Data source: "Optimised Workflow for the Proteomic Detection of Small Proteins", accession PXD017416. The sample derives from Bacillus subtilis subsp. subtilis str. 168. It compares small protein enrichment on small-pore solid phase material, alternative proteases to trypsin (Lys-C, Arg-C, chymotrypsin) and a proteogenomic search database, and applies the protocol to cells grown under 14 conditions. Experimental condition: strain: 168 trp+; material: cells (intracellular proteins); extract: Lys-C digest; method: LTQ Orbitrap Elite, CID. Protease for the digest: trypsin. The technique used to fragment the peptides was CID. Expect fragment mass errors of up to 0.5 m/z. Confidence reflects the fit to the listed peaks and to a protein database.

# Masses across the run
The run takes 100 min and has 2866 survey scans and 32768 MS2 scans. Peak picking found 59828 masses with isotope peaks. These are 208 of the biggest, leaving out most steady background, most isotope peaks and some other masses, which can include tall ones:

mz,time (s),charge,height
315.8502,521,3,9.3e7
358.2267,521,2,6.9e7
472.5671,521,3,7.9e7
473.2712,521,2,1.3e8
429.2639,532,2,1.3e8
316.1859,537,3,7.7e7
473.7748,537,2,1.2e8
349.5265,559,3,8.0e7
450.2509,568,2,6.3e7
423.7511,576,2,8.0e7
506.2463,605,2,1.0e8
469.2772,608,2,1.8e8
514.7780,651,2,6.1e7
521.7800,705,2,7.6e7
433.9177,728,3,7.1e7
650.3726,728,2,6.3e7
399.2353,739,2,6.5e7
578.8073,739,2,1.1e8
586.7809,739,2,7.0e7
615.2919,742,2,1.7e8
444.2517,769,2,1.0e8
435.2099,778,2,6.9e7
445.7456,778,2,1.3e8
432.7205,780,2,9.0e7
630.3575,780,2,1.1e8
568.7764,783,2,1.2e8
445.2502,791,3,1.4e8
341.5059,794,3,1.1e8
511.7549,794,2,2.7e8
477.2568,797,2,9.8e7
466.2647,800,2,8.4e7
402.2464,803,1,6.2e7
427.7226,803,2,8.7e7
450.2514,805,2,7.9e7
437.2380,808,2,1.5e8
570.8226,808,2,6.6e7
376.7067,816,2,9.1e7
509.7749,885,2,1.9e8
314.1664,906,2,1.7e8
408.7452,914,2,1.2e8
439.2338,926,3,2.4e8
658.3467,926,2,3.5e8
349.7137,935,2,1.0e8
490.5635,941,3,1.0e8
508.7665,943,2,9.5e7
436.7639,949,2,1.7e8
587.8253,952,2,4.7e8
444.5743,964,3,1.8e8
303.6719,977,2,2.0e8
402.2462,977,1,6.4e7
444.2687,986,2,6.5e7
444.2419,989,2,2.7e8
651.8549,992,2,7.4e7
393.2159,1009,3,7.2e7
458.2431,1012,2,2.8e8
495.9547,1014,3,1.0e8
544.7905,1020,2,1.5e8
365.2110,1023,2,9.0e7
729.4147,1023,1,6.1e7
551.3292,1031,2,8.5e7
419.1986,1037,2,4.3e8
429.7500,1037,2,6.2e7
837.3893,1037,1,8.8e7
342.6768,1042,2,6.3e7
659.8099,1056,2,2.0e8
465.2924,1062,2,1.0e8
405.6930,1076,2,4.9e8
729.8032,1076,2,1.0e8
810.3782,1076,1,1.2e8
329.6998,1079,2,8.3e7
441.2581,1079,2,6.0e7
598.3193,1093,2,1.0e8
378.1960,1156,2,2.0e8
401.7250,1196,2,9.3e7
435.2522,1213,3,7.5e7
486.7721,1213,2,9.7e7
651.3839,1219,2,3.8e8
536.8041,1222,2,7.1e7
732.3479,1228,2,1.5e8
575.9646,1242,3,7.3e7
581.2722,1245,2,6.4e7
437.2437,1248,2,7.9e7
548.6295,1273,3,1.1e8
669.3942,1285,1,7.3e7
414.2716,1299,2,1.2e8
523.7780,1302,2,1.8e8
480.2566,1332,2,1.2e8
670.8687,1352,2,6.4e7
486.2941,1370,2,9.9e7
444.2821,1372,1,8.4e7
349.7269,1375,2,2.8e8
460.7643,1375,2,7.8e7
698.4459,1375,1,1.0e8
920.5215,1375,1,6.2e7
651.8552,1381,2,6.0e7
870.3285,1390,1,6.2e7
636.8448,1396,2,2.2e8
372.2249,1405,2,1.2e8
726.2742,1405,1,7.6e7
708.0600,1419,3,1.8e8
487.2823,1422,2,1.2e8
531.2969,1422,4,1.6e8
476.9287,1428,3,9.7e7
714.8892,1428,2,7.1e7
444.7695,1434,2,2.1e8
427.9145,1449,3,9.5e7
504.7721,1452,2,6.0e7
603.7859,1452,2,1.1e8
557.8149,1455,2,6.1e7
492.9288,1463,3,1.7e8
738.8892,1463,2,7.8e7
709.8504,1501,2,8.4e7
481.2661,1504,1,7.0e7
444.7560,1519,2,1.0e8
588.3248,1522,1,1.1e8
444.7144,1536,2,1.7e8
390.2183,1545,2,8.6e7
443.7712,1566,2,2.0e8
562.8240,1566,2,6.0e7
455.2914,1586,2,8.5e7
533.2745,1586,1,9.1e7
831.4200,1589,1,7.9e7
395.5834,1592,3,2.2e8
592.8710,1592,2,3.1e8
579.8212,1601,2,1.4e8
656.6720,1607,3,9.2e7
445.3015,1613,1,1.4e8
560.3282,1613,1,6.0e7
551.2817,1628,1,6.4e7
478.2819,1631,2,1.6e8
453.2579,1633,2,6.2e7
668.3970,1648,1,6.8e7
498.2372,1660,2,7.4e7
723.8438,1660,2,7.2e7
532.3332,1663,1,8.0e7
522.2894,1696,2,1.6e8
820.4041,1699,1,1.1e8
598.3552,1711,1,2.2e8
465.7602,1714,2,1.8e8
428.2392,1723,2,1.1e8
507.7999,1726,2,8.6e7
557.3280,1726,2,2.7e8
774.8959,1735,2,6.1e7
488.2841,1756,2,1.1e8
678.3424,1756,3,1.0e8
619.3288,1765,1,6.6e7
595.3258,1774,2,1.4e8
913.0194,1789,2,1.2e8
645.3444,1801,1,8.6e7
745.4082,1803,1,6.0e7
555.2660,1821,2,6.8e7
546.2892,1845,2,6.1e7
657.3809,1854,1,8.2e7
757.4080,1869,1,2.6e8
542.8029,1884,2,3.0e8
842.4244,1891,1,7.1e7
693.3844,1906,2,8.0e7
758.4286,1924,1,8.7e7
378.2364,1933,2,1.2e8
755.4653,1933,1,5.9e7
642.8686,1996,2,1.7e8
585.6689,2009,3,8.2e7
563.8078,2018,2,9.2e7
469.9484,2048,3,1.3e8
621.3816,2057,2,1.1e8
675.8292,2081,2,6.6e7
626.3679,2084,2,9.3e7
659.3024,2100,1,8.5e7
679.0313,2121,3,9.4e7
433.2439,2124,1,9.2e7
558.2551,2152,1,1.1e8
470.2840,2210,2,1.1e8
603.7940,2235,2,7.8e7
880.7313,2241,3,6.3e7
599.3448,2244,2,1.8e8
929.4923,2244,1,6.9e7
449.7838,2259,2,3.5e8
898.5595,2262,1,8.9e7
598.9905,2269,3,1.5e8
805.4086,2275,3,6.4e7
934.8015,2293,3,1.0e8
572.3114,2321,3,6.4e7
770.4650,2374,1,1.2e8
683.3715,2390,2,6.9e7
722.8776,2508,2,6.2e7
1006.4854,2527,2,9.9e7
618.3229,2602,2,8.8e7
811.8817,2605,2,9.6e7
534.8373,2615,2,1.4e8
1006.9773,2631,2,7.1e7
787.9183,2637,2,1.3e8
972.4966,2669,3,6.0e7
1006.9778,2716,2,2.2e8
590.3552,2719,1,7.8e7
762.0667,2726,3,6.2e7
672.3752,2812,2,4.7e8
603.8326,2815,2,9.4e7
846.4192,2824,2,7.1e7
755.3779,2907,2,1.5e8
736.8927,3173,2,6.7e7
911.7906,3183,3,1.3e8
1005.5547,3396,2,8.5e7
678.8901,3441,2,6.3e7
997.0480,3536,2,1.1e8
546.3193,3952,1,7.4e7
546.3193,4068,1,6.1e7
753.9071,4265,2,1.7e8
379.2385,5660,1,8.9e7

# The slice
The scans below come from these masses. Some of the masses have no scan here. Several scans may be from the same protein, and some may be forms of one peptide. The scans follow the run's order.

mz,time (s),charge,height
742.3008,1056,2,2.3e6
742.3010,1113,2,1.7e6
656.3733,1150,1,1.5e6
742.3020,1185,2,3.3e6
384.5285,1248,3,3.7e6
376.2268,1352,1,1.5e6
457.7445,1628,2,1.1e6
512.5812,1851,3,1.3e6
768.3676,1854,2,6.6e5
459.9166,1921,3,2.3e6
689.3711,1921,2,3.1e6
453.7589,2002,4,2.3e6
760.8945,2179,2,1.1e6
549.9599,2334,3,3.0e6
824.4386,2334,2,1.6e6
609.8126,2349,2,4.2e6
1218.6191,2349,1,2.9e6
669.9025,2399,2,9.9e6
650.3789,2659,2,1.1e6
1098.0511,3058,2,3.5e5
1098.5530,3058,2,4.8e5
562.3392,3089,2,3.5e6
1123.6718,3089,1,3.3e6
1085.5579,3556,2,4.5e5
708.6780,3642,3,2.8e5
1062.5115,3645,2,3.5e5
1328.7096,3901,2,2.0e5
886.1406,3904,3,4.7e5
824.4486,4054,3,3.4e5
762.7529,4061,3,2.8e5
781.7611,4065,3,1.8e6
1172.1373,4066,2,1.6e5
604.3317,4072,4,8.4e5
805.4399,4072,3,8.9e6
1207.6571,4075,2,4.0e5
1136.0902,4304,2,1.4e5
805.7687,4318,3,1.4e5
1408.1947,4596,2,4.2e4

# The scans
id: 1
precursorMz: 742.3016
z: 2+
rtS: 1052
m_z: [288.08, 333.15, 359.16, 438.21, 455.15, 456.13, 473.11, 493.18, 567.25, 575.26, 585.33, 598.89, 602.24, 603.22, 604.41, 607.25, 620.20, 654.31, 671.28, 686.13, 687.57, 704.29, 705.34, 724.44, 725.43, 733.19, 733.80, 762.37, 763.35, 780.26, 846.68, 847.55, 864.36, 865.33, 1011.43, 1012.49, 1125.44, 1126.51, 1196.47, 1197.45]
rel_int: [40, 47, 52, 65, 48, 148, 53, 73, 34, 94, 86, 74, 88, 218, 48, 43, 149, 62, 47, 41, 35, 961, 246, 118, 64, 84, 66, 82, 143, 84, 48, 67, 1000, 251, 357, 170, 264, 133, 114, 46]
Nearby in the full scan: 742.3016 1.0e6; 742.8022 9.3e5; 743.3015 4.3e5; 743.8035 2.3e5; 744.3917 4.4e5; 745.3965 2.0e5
Peak identities: [(333.15, "y3"), (493.18, "y4"), (607.25, "y5"), (704.29, "y6"), (864.36, "y7"), (1011.43, "y8"), (1125.44, "y9"), (1196.47, "y10"), (598.89, "y10 2+"), (288.08, "b3"), (359.16, "b4"), (473.11, "b5"), (620.20, "b6"), (780.26, "b7"), (654.31, "y11-H2O 2+"), (455.15, "b5-H2O"), (456.13, "b5-NH3"), (602.24, "b6-H2O"), (603.22, "b6-NH3"), (762.37, "b7-H2O"), (763.35, "b7-NH3"), (733.19, "parent-H2O 2+"), (604.41, "b6-NH3 13C"), (705.34, "y6 13C"), (865.33, "y7 13C"), (1012.49, "y8 13C"), (1126.51, "y9 13C"), (1197.45, "y10 13C")]
Sequences that fit:
1. TGEANFC(+57.02)PNC(+57.02)GQ(+0.98)K | probable, 95%
From: Uncharacterized protein YdjI (ydjI, O34789)

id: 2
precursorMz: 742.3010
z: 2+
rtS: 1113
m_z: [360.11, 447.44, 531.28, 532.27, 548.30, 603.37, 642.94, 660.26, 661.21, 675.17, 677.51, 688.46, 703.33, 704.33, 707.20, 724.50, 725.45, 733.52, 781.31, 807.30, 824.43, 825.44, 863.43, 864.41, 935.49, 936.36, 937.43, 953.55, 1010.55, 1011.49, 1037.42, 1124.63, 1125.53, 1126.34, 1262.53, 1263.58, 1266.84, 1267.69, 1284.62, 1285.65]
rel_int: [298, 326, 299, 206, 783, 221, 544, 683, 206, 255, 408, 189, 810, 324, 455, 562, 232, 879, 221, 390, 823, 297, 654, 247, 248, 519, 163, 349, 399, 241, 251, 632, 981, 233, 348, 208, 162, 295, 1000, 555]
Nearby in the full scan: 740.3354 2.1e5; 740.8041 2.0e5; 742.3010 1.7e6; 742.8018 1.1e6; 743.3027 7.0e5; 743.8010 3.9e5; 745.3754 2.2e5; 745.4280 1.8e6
Peak identities: [(703.33, "y6"), (863.43, "y7"), (1010.55, "y8"), (1125.53, "y9"), (781.31, "b7"), (603.37, "b6-H2O"), (733.52, "parent-H2O 2+"), (704.33, "y6 13C"), (864.41, "y7 13C"), (1011.49, "y8 13C"), (1126.34, "y9 13C")]
Sequences that fit:
1. TGEAN(+0.98)FC(+57.02)PNC(+57.02)GQK | likely, 80%
From: Uncharacterized protein YdjI (ydjI, O34789), if the peptide is right

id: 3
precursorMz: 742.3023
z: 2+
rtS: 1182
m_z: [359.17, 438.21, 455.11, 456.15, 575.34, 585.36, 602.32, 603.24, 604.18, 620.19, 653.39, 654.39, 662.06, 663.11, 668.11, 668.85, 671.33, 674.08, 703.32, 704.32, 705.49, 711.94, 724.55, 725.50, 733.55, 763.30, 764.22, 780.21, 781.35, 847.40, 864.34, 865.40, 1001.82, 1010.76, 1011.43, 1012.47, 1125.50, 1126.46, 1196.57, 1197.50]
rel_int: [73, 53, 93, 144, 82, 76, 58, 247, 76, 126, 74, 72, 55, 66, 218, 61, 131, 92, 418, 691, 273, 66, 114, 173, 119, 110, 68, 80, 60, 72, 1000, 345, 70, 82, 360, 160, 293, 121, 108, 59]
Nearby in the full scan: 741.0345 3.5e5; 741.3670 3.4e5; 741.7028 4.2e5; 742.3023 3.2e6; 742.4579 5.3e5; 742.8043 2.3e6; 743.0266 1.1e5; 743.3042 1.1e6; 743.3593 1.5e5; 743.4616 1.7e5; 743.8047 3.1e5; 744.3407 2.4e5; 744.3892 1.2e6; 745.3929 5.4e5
The same precursor as scan 1, but 2 min later. Recurring here: scan 1's b4, b6, b7, y6, y7, y8, y9 and y10.
Peak identities: [(704.32, "y6"), (864.34, "y7"), (1011.43, "y8"), (1125.50, "y9"), (1196.57, "y10"), (359.17, "b4"), (620.19, "b6"), (780.21, "b7"), (847.40, "y7-NH3"), (455.11, "b5-H2O"), (456.15, "b5-NH3"), (602.32, "b6-H2O"), (603.24, "b6-NH3"), (763.30, "b7-NH3"), (733.55, "parent-H2O 2+"), (604.18, "b6-NH3 13C"), (705.49, "y6 13C"), (764.22, "b7-NH3 13C"), (865.40, "y7 13C"), (1012.47, "y8 13C"), (1126.46, "y9 13C"), (1197.50, "y10 13C")]
Sequences that fit:
1. TGEANFC(+57.02)PNC(+57.02)GQ(+0.98)K | possible, 50%
2. TGEANFC(+57.02)PN(+0.98)C(+57.02)GQK | possible, 45%
Localization is not certain.
From: Uncharacterized protein YdjI (ydjI, O34789)

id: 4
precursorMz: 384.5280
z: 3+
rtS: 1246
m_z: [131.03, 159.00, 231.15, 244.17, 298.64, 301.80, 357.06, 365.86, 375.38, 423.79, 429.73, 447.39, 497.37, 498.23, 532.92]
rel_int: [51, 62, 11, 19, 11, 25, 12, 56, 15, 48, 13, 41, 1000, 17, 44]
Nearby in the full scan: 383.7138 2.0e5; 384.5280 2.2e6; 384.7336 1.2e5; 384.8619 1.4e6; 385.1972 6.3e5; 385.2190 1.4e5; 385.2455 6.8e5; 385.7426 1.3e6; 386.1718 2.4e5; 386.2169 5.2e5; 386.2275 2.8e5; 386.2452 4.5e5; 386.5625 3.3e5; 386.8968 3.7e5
Peak identities: [(301.80, "y5 2+"), (423.79, "y7 2+"), (497.37, "y8 2+"), (532.92, "y9 2+"), (159.00, "b2"), (131.03, "a2")]
Sequences that fit:
1. SAFDEDLARK | confident, 99%
From: N5-carboxyaminoimidazole ribonucleotide mutase (purE, P12044)

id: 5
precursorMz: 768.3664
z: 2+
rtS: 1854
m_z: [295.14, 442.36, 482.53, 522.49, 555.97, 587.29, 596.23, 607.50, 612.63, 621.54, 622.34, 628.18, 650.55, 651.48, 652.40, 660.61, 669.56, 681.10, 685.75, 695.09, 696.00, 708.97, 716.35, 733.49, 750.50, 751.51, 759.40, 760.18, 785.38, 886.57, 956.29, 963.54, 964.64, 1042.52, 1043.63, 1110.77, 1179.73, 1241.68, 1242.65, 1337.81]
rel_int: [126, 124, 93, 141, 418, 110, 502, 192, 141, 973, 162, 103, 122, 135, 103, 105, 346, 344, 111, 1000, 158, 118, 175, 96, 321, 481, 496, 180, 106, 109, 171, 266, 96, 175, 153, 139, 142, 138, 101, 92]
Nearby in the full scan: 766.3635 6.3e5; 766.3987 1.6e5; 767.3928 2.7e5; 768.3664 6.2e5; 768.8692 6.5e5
Peak identities: [(295.14, "y2"), (785.38, "y6"), (886.57, "y7"), (1042.52, "y8"), (1179.73, "y9"), (669.56, "y11 2+"), (650.55, "b6"), (751.51, "b7"), (963.54, "b9"), (482.53, "b9 2+"), (1110.77, "b10"), (555.97, "b10 2+"), (1241.68, "b11"), (621.54, "b11 2+"), (695.09, "b12 2+"), (733.49, "b7-H2O"), (759.40, "parent-H2O 2+"), (964.64, "b9 13C"), (1242.65, "b11 13C")]
Sequences that fit:
1. VVSAHRTPDFMFE | confident, 99%
From: N5-carboxyaminoimidazole ribonucleotide mutase (purE, P12044)

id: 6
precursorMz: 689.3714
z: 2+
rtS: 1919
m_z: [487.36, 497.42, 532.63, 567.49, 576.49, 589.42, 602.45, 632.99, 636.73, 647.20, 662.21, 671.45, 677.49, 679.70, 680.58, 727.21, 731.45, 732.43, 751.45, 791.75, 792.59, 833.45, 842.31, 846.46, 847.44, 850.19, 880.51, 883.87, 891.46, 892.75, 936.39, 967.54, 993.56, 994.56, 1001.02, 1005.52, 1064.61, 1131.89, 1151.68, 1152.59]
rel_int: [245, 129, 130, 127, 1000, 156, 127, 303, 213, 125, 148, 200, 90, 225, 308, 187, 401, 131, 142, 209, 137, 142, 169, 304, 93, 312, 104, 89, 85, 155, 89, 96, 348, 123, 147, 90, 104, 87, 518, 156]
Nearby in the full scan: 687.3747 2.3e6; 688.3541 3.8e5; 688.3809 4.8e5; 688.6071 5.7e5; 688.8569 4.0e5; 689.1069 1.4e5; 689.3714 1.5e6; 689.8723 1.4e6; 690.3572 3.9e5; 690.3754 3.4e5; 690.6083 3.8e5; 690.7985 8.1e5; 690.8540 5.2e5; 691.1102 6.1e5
Peak identities: [(487.36, "y4"), (602.45, "y5"), (731.45, "y6"), (846.46, "y7"), (993.56, "y8"), (497.42, "y8 2+"), (1064.61, "y9"), (1151.68, "y10"), (576.49, "y10 2+"), (632.99, "y11 2+"), (891.46, "b8"), (680.58, "parent-H2O 2+"), (732.43, "y6 13C"), (847.44, "y7 13C"), (994.56, "y8 13C"), (1152.59, "y10 13C")]
Sequences that fit:
1. ILSAFDEDLARK | confident, 99%
From: N5-carboxyaminoimidazole ribonucleotide mutase (purE, P12044)

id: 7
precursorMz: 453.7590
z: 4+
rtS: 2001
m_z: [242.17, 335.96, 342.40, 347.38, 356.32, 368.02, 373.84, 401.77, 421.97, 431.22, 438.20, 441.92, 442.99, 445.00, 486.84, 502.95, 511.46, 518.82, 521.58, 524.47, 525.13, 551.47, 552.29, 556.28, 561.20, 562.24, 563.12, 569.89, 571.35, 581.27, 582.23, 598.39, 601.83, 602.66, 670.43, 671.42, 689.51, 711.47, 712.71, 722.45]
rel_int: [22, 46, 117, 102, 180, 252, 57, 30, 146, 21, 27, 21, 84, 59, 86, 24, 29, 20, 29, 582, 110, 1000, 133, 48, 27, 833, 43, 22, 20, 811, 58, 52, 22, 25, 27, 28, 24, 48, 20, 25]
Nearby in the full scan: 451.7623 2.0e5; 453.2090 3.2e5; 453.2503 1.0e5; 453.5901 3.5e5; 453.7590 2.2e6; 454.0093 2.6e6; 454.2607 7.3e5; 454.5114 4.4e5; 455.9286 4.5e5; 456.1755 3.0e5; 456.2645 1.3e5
Peak identities: -
Sequences that fit: no reliable match

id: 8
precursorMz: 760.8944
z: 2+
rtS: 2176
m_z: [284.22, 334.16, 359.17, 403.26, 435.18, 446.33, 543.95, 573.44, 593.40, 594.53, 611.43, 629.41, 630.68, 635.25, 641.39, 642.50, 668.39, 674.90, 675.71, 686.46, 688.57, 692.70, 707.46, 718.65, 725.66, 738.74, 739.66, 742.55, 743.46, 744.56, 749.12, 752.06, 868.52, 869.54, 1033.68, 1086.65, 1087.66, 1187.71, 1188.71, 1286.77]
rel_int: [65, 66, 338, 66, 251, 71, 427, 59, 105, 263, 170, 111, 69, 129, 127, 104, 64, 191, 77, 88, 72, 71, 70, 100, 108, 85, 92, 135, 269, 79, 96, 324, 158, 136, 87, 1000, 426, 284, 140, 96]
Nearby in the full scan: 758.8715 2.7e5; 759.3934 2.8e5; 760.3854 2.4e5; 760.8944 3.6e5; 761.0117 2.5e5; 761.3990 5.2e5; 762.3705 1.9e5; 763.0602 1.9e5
Peak identities: [(573.44, "y5"), (688.57, "y6"), (1086.65, "y10"), (543.95, "y10 2+"), (1187.71, "y11"), (594.53, "y11 2+"), (1286.77, "y12"), (725.66, "y13 2+"), (334.16, "b3"), (435.18, "b4"), (742.55, "y7-NH3"), (1033.68, "a10"), (752.06, "parent-H2O 2+"), (1087.66, "y10 13C"), (1188.71, "y11 13C")]
Sequences that fit:
1. AYVTPETADIEALK | probable, 90%
From: Surfactin synthase subunit 2 (srfAB, Q04747)

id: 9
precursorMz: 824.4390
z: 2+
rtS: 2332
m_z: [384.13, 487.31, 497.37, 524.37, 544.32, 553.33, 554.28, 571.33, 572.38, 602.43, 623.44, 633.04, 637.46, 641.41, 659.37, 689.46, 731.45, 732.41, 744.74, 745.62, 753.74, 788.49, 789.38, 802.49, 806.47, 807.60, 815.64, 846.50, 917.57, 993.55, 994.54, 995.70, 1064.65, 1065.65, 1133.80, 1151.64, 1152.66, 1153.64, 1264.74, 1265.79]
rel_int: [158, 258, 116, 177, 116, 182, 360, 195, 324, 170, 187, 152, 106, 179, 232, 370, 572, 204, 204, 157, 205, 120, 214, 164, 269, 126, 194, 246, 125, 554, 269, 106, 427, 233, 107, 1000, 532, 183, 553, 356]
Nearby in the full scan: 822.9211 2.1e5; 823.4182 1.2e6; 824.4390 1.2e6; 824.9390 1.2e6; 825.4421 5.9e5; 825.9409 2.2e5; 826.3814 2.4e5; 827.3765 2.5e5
Compared with scan 6, the neutral mass is about 270.14 Da heavier. Shared peaks include scan 6's y4, y5, y6, y7, y8, y9, y10 and y11 2+.
Peak identities: [(487.31, "y4"), (602.43, "y5"), (731.45, "y6"), (846.50, "y7"), (993.55, "y8"), (1064.65, "y9"), (1151.64, "y10"), (1264.74, "y11"), (633.04, "y11 2+"), (689.46, "y12 2+"), (753.74, "y13 2+"), (497.37, "b5"), (802.49, "b8"), (917.57, "b9"), (637.46, "b7-H2O"), (815.64, "parent-H2O 2+"), (732.41, "y6 13C"), (994.54, "y8 13C"), (1065.65, "y9 13C"), (1152.66, "y10 13C"), (1265.79, "y11 13C")]
Sequences that fit:
1. AAQILSAFDEDLARK | confident, 99%
From: N5-carboxyaminoimidazole ribonucleotide mutase (purE, P12044)

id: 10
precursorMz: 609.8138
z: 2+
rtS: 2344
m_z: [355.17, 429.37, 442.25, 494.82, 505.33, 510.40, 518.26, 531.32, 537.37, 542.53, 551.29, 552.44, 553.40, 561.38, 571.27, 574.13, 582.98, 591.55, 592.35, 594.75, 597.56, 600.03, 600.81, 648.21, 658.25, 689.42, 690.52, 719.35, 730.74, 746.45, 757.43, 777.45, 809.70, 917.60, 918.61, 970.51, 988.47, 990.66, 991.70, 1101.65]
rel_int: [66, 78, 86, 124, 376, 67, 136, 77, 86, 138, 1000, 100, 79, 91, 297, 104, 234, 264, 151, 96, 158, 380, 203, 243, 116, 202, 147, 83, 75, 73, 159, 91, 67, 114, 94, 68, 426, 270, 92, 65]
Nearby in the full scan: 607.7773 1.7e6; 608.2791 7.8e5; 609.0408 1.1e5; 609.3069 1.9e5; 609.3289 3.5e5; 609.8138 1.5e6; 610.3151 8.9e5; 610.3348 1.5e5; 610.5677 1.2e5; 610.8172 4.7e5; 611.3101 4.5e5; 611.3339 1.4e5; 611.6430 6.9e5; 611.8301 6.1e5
Peak identities: [(561.38, "y5"), (648.21, "y6"), (777.45, "y7"), (442.25, "b4"), (571.27, "b5"), (658.25, "b6"), (988.47, "b9"), (1101.65, "b10"), (970.51, "b9-H2O")]
Sequences that fit:
1. QTVLESSDQLV | confident, 98%
From: N5-carboxyaminoimidazole ribonucleotide mutase (purE, P12044)

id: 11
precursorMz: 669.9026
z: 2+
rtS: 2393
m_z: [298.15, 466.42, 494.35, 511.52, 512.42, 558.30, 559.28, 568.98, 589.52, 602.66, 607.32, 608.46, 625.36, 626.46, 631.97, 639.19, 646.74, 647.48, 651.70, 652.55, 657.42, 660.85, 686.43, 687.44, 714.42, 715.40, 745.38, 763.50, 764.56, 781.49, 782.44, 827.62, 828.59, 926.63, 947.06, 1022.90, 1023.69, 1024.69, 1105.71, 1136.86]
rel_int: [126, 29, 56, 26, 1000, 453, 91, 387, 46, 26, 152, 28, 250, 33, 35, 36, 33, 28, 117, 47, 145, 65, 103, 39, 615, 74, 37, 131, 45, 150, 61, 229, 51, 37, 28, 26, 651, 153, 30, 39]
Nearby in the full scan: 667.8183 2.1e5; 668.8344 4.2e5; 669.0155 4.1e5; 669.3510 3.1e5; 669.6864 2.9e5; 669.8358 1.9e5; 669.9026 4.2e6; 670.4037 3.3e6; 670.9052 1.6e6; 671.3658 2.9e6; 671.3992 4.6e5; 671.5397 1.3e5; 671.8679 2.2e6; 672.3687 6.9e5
Peak identities: [(558.30, "y5"), (657.42, "y6"), (714.42, "y7"), (827.62, "y8"), (926.63, "y9"), (1023.69, "y10"), (1136.86, "y11"), (568.98, "y11 2+"), (512.42, "b5"), (625.36, "b6"), (781.49, "b8"), (1105.71, "b11"), (298.15, "b3-H2O"), (494.35, "b5-H2O"), (607.32, "b6-H2O"), (763.50, "b8-H2O"), (660.85, "parent-H2O 2+"), (559.28, "y5 13C"), (608.46, "b6-H2O 13C"), (626.46, "b6 13C"), (715.40, "y7 13C"), (764.56, "b8-H2O 13C"), (782.44, "b8 13C"), (828.59, "y8 13C"), (1024.69, "y10 13C")]
Sequences that fit:
1. TTLPVIGVPVQSK | confident, 99%
From: N5-carboxyaminoimidazole ribonucleotide mutase (purE, P12044)

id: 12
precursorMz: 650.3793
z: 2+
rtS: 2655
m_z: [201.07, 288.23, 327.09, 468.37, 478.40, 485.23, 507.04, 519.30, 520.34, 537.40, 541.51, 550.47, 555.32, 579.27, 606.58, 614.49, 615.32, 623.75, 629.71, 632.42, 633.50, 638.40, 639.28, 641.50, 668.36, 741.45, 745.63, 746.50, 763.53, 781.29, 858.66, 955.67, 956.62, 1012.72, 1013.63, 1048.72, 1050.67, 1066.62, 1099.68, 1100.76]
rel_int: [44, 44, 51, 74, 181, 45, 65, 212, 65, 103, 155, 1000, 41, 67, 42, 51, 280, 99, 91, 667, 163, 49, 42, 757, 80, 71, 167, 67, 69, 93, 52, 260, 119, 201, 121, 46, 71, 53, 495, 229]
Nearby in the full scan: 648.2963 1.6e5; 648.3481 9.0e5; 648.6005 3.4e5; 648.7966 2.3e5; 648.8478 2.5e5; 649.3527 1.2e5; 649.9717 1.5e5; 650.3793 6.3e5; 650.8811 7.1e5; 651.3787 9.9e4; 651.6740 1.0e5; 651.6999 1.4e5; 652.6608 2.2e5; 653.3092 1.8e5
Peak identities: [(519.30, "y5"), (632.42, "y6"), (745.63, "y7"), (858.66, "y8"), (955.67, "y9"), (478.40, "y9 2+"), (1012.72, "y10"), (507.04, "y10 2+"), (1099.68, "y11"), (550.47, "y11 2+"), (201.07, "b2"), (288.23, "b3"), (555.32, "b6"), (668.36, "b7"), (781.29, "b8"), (1066.62, "b11"), (614.49, "y6-H2O"), (615.32, "y6-NH3"), (541.51, "y11-H2O 2+"), (327.09, "b4-H2O"), (537.40, "b6-H2O"), (763.53, "b8-H2O"), (1048.72, "b11-H2O"), (641.50, "parent-H2O 2+"), (520.34, "y5 13C"), (633.50, "y6 13C"), (746.50, "y7 13C"), (956.62, "y9 13C"), (1013.63, "y10 13C"), (1100.76, "y11 13C")]
Sequences that fit:
1. SLSGPLILDAVSK | confident, 99%
From: Probable L-serine dehydratase, alpha chain (sdaAA, O34607)

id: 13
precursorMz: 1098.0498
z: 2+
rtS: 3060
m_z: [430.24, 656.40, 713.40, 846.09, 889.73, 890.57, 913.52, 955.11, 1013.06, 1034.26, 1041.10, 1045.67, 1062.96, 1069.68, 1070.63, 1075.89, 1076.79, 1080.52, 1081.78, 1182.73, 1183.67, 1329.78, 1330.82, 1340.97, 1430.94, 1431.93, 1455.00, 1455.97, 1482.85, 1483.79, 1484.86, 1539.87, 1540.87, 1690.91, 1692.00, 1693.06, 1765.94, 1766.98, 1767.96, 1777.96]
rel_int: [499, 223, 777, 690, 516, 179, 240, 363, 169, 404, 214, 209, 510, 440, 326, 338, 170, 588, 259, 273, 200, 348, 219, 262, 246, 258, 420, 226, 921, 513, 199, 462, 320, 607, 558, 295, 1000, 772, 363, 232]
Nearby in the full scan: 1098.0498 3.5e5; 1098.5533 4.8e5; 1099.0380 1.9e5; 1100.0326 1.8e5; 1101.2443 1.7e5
Peak identities: [(430.24, "y3"), (656.40, "y5"), (713.40, "y6"), (913.52, "y8"), (1069.68, "y9"), (1182.73, "y10"), (1329.78, "y11"), (1430.94, "y12"), (1690.91, "y14"), (846.09, "y14 2+"), (1777.96, "y15"), (889.73, "y15 2+"), (955.11, "y16 2+"), (1034.26, "y18 2+"), (1482.85, "b14"), (1539.87, "b15"), (1765.94, "b17"), (1070.63, "y9 13C"), (1183.67, "y10 13C"), (1330.82, "y11 13C"), (1431.93, "y12 13C"), (1483.79, "b14 13C"), (1540.87, "b15 13C"), (1692.00, "y14 13C"), (1766.98, "b17 13C")]
Sequences that fit:
1. GAGTMSPYTFLRSIGPEPWK | confident, 99%
From: Glycine--tRNA ligase alpha subunit (glyQ, P54380)

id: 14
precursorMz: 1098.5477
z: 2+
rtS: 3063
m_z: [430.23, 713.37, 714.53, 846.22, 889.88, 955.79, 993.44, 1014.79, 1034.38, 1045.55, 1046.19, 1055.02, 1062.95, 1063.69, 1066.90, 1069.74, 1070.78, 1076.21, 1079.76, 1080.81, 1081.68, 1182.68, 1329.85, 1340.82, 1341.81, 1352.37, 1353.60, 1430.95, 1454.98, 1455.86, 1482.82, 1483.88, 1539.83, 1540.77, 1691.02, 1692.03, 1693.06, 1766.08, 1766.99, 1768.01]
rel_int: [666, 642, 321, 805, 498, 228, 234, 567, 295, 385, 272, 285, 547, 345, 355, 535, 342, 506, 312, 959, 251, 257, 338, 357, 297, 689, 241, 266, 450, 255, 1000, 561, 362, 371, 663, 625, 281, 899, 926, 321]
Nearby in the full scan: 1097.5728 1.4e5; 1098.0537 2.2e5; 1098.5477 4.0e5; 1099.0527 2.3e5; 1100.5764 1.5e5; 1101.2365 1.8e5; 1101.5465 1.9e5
Peak identities: [(430.23, "y3"), (713.37, "y6"), (1069.74, "y9"), (1182.68, "y10"), (1329.85, "y11"), (1430.95, "y12"), (1691.02, "y14"), (846.22, "y14 2+"), (889.88, "y15 2+"), (1034.38, "y18 2+"), (1482.82, "b14"), (1539.83, "b15"), (1766.08, "b17"), (714.53, "y6 13C"), (1070.78, "y9 13C"), (1483.88, "b14 13C"), (1540.77, "b15 13C"), (1692.03, "y14 13C"), (1766.99, "b17 13C")]
Sequences that fit:
1. GAGTMSPYTFLRSIGPEPWK as its M+1 isotope | confident, 99%
From: Glycine--tRNA ligase alpha subunit (glyQ, P54380)

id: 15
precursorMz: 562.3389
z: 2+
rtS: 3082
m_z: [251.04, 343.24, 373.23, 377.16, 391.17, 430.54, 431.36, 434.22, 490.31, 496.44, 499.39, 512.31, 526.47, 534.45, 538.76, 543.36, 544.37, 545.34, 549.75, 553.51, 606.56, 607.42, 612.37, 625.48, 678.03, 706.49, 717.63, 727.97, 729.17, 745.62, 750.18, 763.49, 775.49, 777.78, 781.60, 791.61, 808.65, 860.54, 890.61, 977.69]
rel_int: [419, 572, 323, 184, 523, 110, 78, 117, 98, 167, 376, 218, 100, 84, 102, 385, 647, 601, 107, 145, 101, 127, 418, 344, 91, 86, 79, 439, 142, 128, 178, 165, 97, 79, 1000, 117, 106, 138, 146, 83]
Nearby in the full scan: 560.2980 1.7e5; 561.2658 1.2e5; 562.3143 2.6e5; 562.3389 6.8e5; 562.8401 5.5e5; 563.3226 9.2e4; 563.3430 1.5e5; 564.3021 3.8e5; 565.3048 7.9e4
Relative to scan 11, the neutral mass is about 215.13 Da lighter. Recurring here: that scan's b5, b6 and b8. Shifted by that mass: scan 11's y5 to 343.24 (y3 here), y7 to 499.39 (y5 here), y8 to 612.37 (y6 here), y10 to 808.65 (y8 here).
Peak identities: [(343.24, "y3"), (499.39, "y5"), (612.37, "y6"), (808.65, "y8"), (512.31, "b5"), (625.48, "b6"), (781.60, "b8"), (977.69, "b10"), (791.61, "y8-NH3"), (607.42, "b6-H2O"), (763.49, "b8-H2O"), (860.54, "b9-H2O"), (553.51, "parent-H2O 2+")]
Sequences that fit:
1. TTLPVIGVPVQ | confident, 99%
From: N5-carboxyaminoimidazole ribonucleotide mutase (purE, P12044)

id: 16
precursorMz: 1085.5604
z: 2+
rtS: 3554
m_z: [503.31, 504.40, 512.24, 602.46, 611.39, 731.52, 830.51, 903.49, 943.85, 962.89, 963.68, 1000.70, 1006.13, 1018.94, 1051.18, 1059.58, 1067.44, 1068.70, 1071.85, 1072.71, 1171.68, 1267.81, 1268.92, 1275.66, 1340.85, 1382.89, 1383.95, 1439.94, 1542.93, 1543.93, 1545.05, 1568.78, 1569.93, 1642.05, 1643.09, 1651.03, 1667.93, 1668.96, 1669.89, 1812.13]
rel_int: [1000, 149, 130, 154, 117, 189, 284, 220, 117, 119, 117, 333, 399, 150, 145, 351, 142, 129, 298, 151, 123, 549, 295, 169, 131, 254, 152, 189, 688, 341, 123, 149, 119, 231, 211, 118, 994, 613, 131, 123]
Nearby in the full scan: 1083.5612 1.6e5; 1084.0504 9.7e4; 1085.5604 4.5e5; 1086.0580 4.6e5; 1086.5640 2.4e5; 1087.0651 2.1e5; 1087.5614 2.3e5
Peak identities: [(503.31, "y4"), (602.46, "y5"), (731.52, "y6"), (830.51, "y7"), (943.85, "y8"), (1000.70, "y9"), (1071.85, "y10"), (1267.81, "y12"), (1382.89, "y13"), (1542.93, "y14"), (1642.05, "y15"), (1812.13, "y17"), (903.49, "b8"), (1340.85, "b13"), (1439.94, "b14"), (1568.78, "b15"), (1667.93, "b16"), (512.24, "b5-NH3"), (611.39, "b6-NH3"), (1651.03, "b16-NH3"), (504.40, "y4 13C"), (1072.71, "y10 13C"), (1268.92, "y12 13C"), (1383.95, "y13 13C"), (1543.93, "y14 13C"), (1569.93, "b15 13C"), (1643.09, "y15 13C"), (1668.96, "b16 13C")]
Sequences that fit:
1. NMLGLVC(+57.02)DPVAGLVEVPC(+57.02)VK | confident, 99%
From: Probable L-serine dehydratase, alpha chain (sdaAA, O34607)

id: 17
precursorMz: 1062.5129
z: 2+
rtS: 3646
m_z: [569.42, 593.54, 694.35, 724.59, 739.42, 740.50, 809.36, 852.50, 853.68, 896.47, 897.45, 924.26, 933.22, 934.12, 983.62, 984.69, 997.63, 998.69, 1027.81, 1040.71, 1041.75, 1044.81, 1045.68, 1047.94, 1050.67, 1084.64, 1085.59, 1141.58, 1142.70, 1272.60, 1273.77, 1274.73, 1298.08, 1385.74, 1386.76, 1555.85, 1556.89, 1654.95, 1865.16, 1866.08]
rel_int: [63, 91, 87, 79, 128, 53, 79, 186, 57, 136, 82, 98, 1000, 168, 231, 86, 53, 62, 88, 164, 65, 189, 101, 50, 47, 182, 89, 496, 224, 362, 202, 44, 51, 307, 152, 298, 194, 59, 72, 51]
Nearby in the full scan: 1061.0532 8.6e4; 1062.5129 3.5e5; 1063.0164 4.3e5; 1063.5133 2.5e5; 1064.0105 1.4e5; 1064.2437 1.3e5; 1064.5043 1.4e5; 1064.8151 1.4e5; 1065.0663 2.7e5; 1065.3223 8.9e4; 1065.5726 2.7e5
Peak identities: [(694.35, "y5"), (809.36, "y6"), (896.47, "y7"), (997.63, "y8"), (1084.64, "y9"), (1141.58, "y10"), (1272.60, "y11"), (1385.74, "y12"), (1555.85, "y14"), (1654.95, "y15"), (1865.16, "y17"), (933.22, "y17 2+"), (569.42, "b5"), (739.42, "b7"), (852.50, "b8"), (983.62, "b9"), (1040.71, "b10"), (924.26, "y17-H2O 2+"), (740.50, "b7 13C"), (853.68, "b8 13C"), (897.45, "y7 13C"), (984.69, "b9 13C"), (1041.75, "b10 13C"), (1085.59, "y9 13C"), (1142.70, "y10 13C"), (1273.77, "y11 13C"), (1386.76, "y12 13C"), (1556.89, "y14 13C"), (1866.08, "y17 13C")]
Sequences that fit:
1. MQPLVGIIMGSTSDWETMK | confident, 99%
From: N5-carboxyaminoimidazole ribonucleotide mutase (purE, P12044)

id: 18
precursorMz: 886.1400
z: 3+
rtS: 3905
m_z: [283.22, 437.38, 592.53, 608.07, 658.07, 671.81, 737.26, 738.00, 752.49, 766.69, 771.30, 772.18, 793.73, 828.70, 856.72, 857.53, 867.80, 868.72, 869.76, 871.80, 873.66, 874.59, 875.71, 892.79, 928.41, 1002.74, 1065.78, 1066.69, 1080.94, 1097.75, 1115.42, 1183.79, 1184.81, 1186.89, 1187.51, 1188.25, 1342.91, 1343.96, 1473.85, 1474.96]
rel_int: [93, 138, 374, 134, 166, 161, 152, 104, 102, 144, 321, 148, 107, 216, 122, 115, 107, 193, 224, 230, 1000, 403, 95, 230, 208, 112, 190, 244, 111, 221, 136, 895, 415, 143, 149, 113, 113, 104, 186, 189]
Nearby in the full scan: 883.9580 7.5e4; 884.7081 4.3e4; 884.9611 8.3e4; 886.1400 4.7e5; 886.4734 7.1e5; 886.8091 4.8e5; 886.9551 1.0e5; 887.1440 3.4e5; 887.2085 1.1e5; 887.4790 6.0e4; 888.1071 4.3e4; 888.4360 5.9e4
Peak identities: [(873.66, "y9"), (437.38, "y9 2+"), (1183.79, "y13"), (592.53, "y13 2+"), (658.07, "y14 2+"), (771.30, "y16 2+"), (871.80, "y18 2+"), (928.41, "y19 2+"), (1002.74, "b10"), (1115.42, "b11"), (608.07, "b12 2+"), (1342.91, "b13"), (671.81, "b13 2+"), (1473.85, "b14"), (892.79, "b18 2+"), (1097.75, "b11-H2O"), (874.59, "y9 13C"), (1184.81, "y13 13C"), (1343.96, "b13 13C"), (1474.96, "b14 13C")]
Sequences that fit:
1. ALNGMDSLLSIVQMPGGVPVATTSIGK | probable, 90%
From: N5-carboxyaminoimidazole ribonucleotide mutase (purE, P12044)

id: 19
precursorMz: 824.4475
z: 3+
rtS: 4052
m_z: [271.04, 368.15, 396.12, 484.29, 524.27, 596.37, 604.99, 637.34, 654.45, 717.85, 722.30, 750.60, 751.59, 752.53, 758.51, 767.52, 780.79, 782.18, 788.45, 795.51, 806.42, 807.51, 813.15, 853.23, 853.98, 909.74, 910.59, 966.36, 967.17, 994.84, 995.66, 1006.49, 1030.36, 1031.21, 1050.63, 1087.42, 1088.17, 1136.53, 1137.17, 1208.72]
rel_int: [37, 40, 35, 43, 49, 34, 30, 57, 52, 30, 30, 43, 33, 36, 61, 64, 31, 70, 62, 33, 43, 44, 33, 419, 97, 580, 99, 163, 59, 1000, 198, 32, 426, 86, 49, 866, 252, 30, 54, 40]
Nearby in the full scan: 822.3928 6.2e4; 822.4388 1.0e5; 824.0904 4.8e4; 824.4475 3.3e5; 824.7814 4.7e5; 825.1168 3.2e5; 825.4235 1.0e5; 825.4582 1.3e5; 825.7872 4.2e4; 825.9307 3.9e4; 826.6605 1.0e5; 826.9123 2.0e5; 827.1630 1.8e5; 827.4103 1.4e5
Peak identities: [(788.45, "y6"), (1050.63, "y8"), (1208.72, "y10"), (604.99, "y10 2+"), (853.23, "y15 2+"), (909.74, "y16 2+"), (966.36, "y17 2+"), (994.84, "y18 2+"), (1030.36, "y19 2+"), (1087.42, "y20 2+"), (484.29, "b6"), (654.45, "b8"), (767.52, "b9"), (524.27, "b7-NH3"), (637.34, "b8-NH3")]
Sequences that fit:
1. AGAVNAGLLAAQILSAFDE(+57.02)DLARK | unlikely, 35%
2. AGAVNAGLLAAQILSAFDED(+57.02)LARK | unlikely, 30%
3. AGAVNAGLLAAQILSAFD(+57.02)EDLARK | unlikely, 5%
Localization is not certain.
From: N5-carboxyaminoimidazole ribonucleotide mutase (purE, P12044), if the peptide is right

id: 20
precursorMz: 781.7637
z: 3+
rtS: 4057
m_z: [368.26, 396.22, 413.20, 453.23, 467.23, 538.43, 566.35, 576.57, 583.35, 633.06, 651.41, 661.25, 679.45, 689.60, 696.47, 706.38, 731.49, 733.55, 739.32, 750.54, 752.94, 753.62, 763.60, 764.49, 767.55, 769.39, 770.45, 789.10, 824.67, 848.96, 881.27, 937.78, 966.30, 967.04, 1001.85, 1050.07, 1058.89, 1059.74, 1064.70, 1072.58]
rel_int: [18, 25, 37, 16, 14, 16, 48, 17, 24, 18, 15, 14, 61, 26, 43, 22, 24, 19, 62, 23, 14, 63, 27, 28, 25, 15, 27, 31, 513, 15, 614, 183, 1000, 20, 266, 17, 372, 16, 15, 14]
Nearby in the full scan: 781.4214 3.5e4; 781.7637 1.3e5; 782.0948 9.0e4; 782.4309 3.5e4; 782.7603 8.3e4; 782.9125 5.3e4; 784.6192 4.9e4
Compared with scan 9, this peptide measures about 695.41 Da heavier. The peaks in common include that scan's y6, y12 2+ and y13 2+.
Peak identities: [(731.49, "y6"), (689.60, "y12 2+"), (753.62, "y13 2+"), (789.10, "y14 2+"), (824.67, "y15 2+"), (881.27, "y16 2+"), (937.78, "y17 2+"), (966.30, "y18 2+"), (1001.85, "y19 2+"), (1058.89, "y20 2+"), (706.38, "y20 3+"), (413.20, "b5"), (583.35, "b7"), (696.47, "b8"), (767.55, "b9"), (396.22, "b5-NH3"), (566.35, "b7-NH3"), (679.45, "b8-NH3"), (750.54, "b9-NH3")]
Sequences that fit:
1. GAVNAGLLAAQILSAFDEDLARK | confident, 99%
From: N5-carboxyaminoimidazole ribonucleotide mutase (purE, P12044)

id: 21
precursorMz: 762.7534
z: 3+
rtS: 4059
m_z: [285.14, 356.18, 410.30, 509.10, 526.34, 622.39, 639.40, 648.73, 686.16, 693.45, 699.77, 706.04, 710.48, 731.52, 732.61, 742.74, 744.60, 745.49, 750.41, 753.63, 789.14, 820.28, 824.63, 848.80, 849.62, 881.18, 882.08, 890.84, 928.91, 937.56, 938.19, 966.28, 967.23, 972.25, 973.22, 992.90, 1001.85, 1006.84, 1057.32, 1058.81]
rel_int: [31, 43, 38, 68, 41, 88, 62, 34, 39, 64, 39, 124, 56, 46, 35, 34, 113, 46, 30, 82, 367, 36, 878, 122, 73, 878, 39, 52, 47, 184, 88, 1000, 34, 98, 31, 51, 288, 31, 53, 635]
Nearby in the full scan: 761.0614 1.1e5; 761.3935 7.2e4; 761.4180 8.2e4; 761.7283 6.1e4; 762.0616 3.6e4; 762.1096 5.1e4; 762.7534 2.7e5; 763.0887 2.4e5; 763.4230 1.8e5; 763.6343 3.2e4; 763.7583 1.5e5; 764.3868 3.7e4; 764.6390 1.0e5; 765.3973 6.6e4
Relative to scan 20, the neutral mass is about 57.03 Da lighter. The peaks in common include that scan's y13 2+, y14 2+, y15 2+, y16 2+, y17 2+, y18 2+, y19 2+ and y20 2+. Shifted by that mass: that scan's b5 to 356.18 (b4 here), b7 to 526.34 (b6 here), b8 to 639.40 (b7 here), b9 to 710.48 (b8 here).
Peak identities: [(731.52, "y6"), (753.63, "y13 2+"), (789.14, "y14 2+"), (824.63, "y15 2+"), (881.18, "y16 2+"), (937.56, "y17 2+"), (966.28, "y18 2+"), (1001.85, "y19 2+"), (1058.81, "y20 2+"), (285.14, "b3"), (356.18, "b4"), (526.34, "b6"), (639.40, "b7"), (710.48, "b8"), (744.60, "y13-H2O 2+"), (622.39, "b7-NH3"), (693.45, "b8-NH3")]
Sequences that fit:
1. AVNAGLLAAQILSAFDEDLARK | probable, 90%
From: N5-carboxyaminoimidazole ribonucleotide mutase (purE, P12044)

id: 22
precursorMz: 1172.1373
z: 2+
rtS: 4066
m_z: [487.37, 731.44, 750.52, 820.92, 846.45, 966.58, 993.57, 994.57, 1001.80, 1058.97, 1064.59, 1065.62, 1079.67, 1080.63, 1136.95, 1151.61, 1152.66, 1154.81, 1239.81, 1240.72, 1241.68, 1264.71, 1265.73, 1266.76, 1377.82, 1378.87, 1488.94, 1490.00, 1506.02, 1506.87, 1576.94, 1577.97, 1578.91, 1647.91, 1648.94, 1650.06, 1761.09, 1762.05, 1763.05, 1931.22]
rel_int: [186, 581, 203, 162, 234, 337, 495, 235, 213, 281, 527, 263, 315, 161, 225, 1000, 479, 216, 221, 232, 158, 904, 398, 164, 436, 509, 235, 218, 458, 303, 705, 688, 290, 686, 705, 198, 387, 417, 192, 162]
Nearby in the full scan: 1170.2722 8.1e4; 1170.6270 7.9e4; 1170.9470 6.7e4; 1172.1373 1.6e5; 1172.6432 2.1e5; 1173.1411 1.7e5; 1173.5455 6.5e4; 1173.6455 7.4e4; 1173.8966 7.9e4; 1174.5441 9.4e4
The same neutral mass as scan 20, in a different charge state and at about the same time. Shared peaks include that scan's y6, y19 2+ and y20 2+.
Peak identities: [(487.37, "y4"), (731.44, "y6"), (846.45, "y7"), (993.57, "y8"), (1064.59, "y9"), (1151.61, "y10"), (1264.71, "y11"), (1377.82, "y12"), (1506.02, "y13"), (1576.94, "y14"), (1647.91, "y15"), (1761.09, "y16"), (1931.22, "y18"), (1001.80, "y19 2+"), (1058.97, "y20 2+"), (966.58, "b11"), (1079.67, "b12"), (750.52, "b9-NH3"), (994.57, "y8 13C"), (1065.62, "y9 13C"), (1080.63, "b12 13C"), (1152.66, "y10 13C"), (1265.73, "y11 13C"), (1506.87, "y13 13C"), (1577.97, "y14 13C"), (1648.94, "y15 13C"), (1762.05, "y16 13C")]
Sequences that fit:
1. GAVNAGLLAAQILSAFDEDLARK | confident, 99%
From: N5-carboxyaminoimidazole ribonucleotide mutase (purE, P12044)

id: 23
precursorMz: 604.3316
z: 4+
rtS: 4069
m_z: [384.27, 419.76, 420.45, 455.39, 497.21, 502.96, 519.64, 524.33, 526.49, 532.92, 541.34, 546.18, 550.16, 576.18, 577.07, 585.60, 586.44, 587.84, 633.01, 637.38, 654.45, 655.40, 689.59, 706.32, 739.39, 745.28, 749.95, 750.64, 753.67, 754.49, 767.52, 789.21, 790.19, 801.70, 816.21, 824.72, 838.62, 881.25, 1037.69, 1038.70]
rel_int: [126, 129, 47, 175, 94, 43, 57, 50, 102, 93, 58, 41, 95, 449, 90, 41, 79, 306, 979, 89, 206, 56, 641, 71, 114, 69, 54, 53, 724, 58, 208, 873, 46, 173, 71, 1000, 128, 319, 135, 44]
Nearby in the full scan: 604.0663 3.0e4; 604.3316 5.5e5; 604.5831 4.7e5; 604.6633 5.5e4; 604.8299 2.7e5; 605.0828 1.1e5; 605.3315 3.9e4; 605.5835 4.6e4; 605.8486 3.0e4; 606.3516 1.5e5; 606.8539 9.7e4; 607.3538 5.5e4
Against scan 20, the neutral mass is about 71.03 Da heavier. Recurring here: scan 20's y12 2+, y13 2+, y14 2+, y15 2+, y16 2+ and y20 3+. Shifted by that mass: scan 20's b7 to 654.45 (b8 here), b8 to 767.52 (b9 here), b9 to 838.62 (b10 here).
Peak identities: [(532.92, "y9 2+"), (689.59, "y12 2+"), (753.67, "y13 2+"), (502.96, "y13 3+"), (789.21, "y14 2+"), (526.49, "y14 3+"), (824.72, "y15 2+"), (550.16, "y15 3+"), (881.25, "y16 2+"), (587.84, "y16 3+"), (706.32, "y20 3+"), (541.34, "b7"), (654.45, "b8"), (767.52, "b9"), (384.27, "b9 2+"), (838.62, "b10"), (455.39, "b11 2+"), (1037.69, "b12"), (519.64, "b12 2+"), (576.18, "b13 2+"), (524.33, "b7-NH3"), (637.38, "b8-NH3"), (750.64, "b9-NH3"), (739.39, "y21 3+ or a9"), (655.40, "b8 13C"), (1038.70, "b12 13C")]
Sequences that fit:
1. AGAVNAGLLAAQILSAFDEDLARK | confident, 99%
From: N5-carboxyaminoimidazole ribonucleotide mutase (purE, P12044)

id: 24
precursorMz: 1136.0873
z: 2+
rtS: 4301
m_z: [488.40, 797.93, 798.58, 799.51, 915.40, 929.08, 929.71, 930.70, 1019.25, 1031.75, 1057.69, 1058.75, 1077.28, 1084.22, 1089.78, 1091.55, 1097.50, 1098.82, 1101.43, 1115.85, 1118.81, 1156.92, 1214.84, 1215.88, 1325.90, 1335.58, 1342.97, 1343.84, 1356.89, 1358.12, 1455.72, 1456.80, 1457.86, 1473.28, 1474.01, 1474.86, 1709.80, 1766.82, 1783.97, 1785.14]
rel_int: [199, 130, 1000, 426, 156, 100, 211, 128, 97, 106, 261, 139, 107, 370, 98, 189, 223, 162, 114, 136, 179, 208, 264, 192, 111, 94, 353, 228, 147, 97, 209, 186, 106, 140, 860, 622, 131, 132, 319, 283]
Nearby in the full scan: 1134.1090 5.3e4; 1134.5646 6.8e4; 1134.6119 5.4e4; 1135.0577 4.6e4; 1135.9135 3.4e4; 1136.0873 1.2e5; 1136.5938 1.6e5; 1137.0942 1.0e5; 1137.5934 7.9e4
Compared with scan 18, the neutral mass is about 385.24 Da lighter. Recurring here: scan 18's b11, b13 and b14. Shifted by that mass: that scan's y9 to 488.40 (y5 here), y13 to 798.58 (y9 here).
Peak identities: [(488.40, "y5"), (798.58, "y9"), (929.71, "y10"), (1057.69, "y11"), (1156.92, "y12"), (1356.89, "y14"), (915.40, "b9"), (1115.85, "b11"), (1214.84, "b12"), (1342.97, "b13"), (1474.01, "b14"), (1783.97, "b18"), (1098.82, "b11-NH3"), (1325.90, "b13-NH3"), (799.51, "y9 13C"), (930.70, "y10 13C"), (1058.75, "y11 13C"), (1215.88, "b12 13C"), (1343.84, "b13 13C"), (1474.86, "b14 13C")]
Sequences that fit:
1. ALNGMDSLLSIVQMPGGVPVATT | probable, 90%
From: N5-carboxyaminoimidazole ribonucleotide mutase (purE, P12044)

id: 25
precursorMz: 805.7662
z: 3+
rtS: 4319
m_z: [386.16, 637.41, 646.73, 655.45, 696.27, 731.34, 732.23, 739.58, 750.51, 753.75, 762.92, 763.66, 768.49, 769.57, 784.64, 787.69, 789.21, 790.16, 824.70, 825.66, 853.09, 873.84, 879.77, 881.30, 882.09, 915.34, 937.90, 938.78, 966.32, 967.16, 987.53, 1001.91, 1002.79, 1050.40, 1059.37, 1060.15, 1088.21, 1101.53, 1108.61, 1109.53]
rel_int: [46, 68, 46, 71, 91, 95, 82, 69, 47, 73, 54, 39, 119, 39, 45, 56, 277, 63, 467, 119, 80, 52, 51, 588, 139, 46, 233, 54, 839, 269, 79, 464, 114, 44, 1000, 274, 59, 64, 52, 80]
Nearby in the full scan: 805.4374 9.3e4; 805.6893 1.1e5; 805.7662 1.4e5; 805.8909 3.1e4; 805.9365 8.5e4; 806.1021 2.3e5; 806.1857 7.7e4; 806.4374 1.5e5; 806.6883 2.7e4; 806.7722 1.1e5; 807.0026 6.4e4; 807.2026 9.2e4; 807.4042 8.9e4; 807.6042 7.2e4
Peak identities: [(731.34, "y6"), (789.21, "y14 2+"), (824.70, "y15 2+"), (881.30, "y16 2+"), (937.90, "y17 2+"), (966.32, "y18 2+"), (1001.91, "y19 2+"), (1059.37, "y20 2+"), (1108.61, "y21 2+"), (637.41, "b8-NH3"), (750.51, "b9-NH3")]
Sequences that fit:
1. AGAVNAGLLAAQ(+0.98)ILSAFDEDLARK | possible, 40%
2. AGAVN(+0.98)AGLLAAQILSAFDEDLARK | unlikely, 35%
Localization is not certain.
From: N5-carboxyaminoimidazole ribonucleotide mutase (purE, P12044), if the peptide is right

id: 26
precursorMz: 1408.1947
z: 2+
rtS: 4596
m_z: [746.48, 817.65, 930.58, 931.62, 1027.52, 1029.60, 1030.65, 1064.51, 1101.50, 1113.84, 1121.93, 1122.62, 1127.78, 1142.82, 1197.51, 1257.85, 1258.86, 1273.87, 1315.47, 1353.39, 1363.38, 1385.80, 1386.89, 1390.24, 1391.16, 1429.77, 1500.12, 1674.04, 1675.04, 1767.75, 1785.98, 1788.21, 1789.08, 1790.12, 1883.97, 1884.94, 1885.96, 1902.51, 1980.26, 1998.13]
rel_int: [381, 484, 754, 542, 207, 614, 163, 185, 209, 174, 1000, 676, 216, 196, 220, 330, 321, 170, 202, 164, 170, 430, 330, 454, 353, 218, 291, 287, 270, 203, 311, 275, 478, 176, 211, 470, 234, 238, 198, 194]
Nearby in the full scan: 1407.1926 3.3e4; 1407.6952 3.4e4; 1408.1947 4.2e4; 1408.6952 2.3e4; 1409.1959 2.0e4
Peak identities: [(1030.65, "y8"), (1884.94, "y16"), (817.65, "b7"), (1785.98, "b16"), (1998.13, "b18"), (1980.26, "b18-H2O"), (931.62, "y7 or b8"), (1885.96, "y16 13C")]
Sequences that fit:
1. ELHPVLKNPDDPDTVDVIMHM(+15.99)LDR | possible, 55%
2. ELHPVLKNPDDPDTVDVIM(+15.99)HMLDR | unlikely, 30%
Localization is not certain.
From: Filaggrin-2 (FLG2, Q5D862, Homo sapiens), a common contaminant

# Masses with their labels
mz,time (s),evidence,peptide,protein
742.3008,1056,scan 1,TGEANFC(+57.02)PNC(+57.02)GQ(+0.98)K,ydjI
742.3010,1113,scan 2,TGEAN(+0.98)FC(+57.02)PNC(+57.02)GQK (uncertain),"ydjI, if the peptide is right"
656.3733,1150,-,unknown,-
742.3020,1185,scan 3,TGEANFC(+57.02)PNC(+57.02)GQ(+0.98)K (site uncertain),ydjI
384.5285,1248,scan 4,SAFDEDLARK,purE
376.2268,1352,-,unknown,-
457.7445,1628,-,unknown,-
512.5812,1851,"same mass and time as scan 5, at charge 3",VVSAHRTPDFMFE,purE
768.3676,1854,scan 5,VVSAHRTPDFMFE,purE
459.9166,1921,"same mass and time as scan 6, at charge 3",ILSAFDEDLARK,purE
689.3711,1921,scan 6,ILSAFDEDLARK,purE
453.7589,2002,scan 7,unknown,-
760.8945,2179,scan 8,AYVTPETADIEALK,srfAB
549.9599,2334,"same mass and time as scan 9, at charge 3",AAQILSAFDEDLARK,purE
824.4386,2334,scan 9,AAQILSAFDEDLARK,purE
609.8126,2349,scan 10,QTVLESSDQLV,purE
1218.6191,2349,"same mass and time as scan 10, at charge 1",QTVLESSDQLV,purE
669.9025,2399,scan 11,TTLPVIGVPVQSK,purE
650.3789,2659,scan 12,SLSGPLILDAVSK,sdaAA
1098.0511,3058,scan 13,GAGTMSPYTFLRSIGPEPWK,glyQ
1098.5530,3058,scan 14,GAGTMSPYTFLRSIGPEPWK as its M+1 isotope,glyQ
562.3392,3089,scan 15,TTLPVIGVPVQ,purE
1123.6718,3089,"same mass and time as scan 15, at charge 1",TTLPVIGVPVQ,purE
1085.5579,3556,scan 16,NMLGLVC(+57.02)DPVAGLVEVPC(+57.02)VK,sdaAA
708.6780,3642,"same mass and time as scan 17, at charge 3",MQPLVGIIMGSTSDWETMK,purE
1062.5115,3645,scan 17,MQPLVGIIMGSTSDWETMK,purE
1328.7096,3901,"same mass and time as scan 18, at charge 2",ALNGMDSLLSIVQMPGGVPVATTSIGK,purE
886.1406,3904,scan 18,ALNGMDSLLSIVQMPGGVPVATTSIGK,purE
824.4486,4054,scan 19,AGAVNAGLLAAQILSAFDE(+57.02)DLARK (only a guess),"purE, if the peptide is right"
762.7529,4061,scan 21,AVNAGLLAAQILSAFDEDLARK,purE
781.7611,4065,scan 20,GAVNAGLLAAQILSAFDEDLARK,purE
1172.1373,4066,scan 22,GAVNAGLLAAQILSAFDEDLARK,purE
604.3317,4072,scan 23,AGAVNAGLLAAQILSAFDEDLARK,purE
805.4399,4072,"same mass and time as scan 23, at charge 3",AGAVNAGLLAAQILSAFDEDLARK,purE
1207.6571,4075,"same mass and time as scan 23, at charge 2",AGAVNAGLLAAQILSAFDEDLARK,purE
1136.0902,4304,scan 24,ALNGMDSLLSIVQMPGGVPVATT,purE
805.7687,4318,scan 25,AGAVNAGLLAAQ(+0.98)ILSAFDEDLARK (only a guess),"purE, if the peptide is right"
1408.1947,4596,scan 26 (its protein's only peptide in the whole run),ELHPVLKNPDDPDTVDVIMHM(+15.99)LDR (site uncertain),"FLG2 of Homo sapiens, a contaminant (rests on one peptide)"

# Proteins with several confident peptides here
- Scans 4, 5, 6, 9, 10, 11, 15, 17, 18, 20, 21, 22, 23 and 24: 13 peptides of N5-carboxyaminoimidazole ribonucleotide mutase (purE, P12044). These scans cover residues 1-19, 36-48, 79-142 and 152-162 of its 162 residues. Scans 19 and 25 may belong here too.
- Scans 12 and 16: 2 peptides of Probable L-serine dehydratase, alpha chain (sdaAA, O34607). These scans cover residues 83-95 and 202-221 of its 300 residues.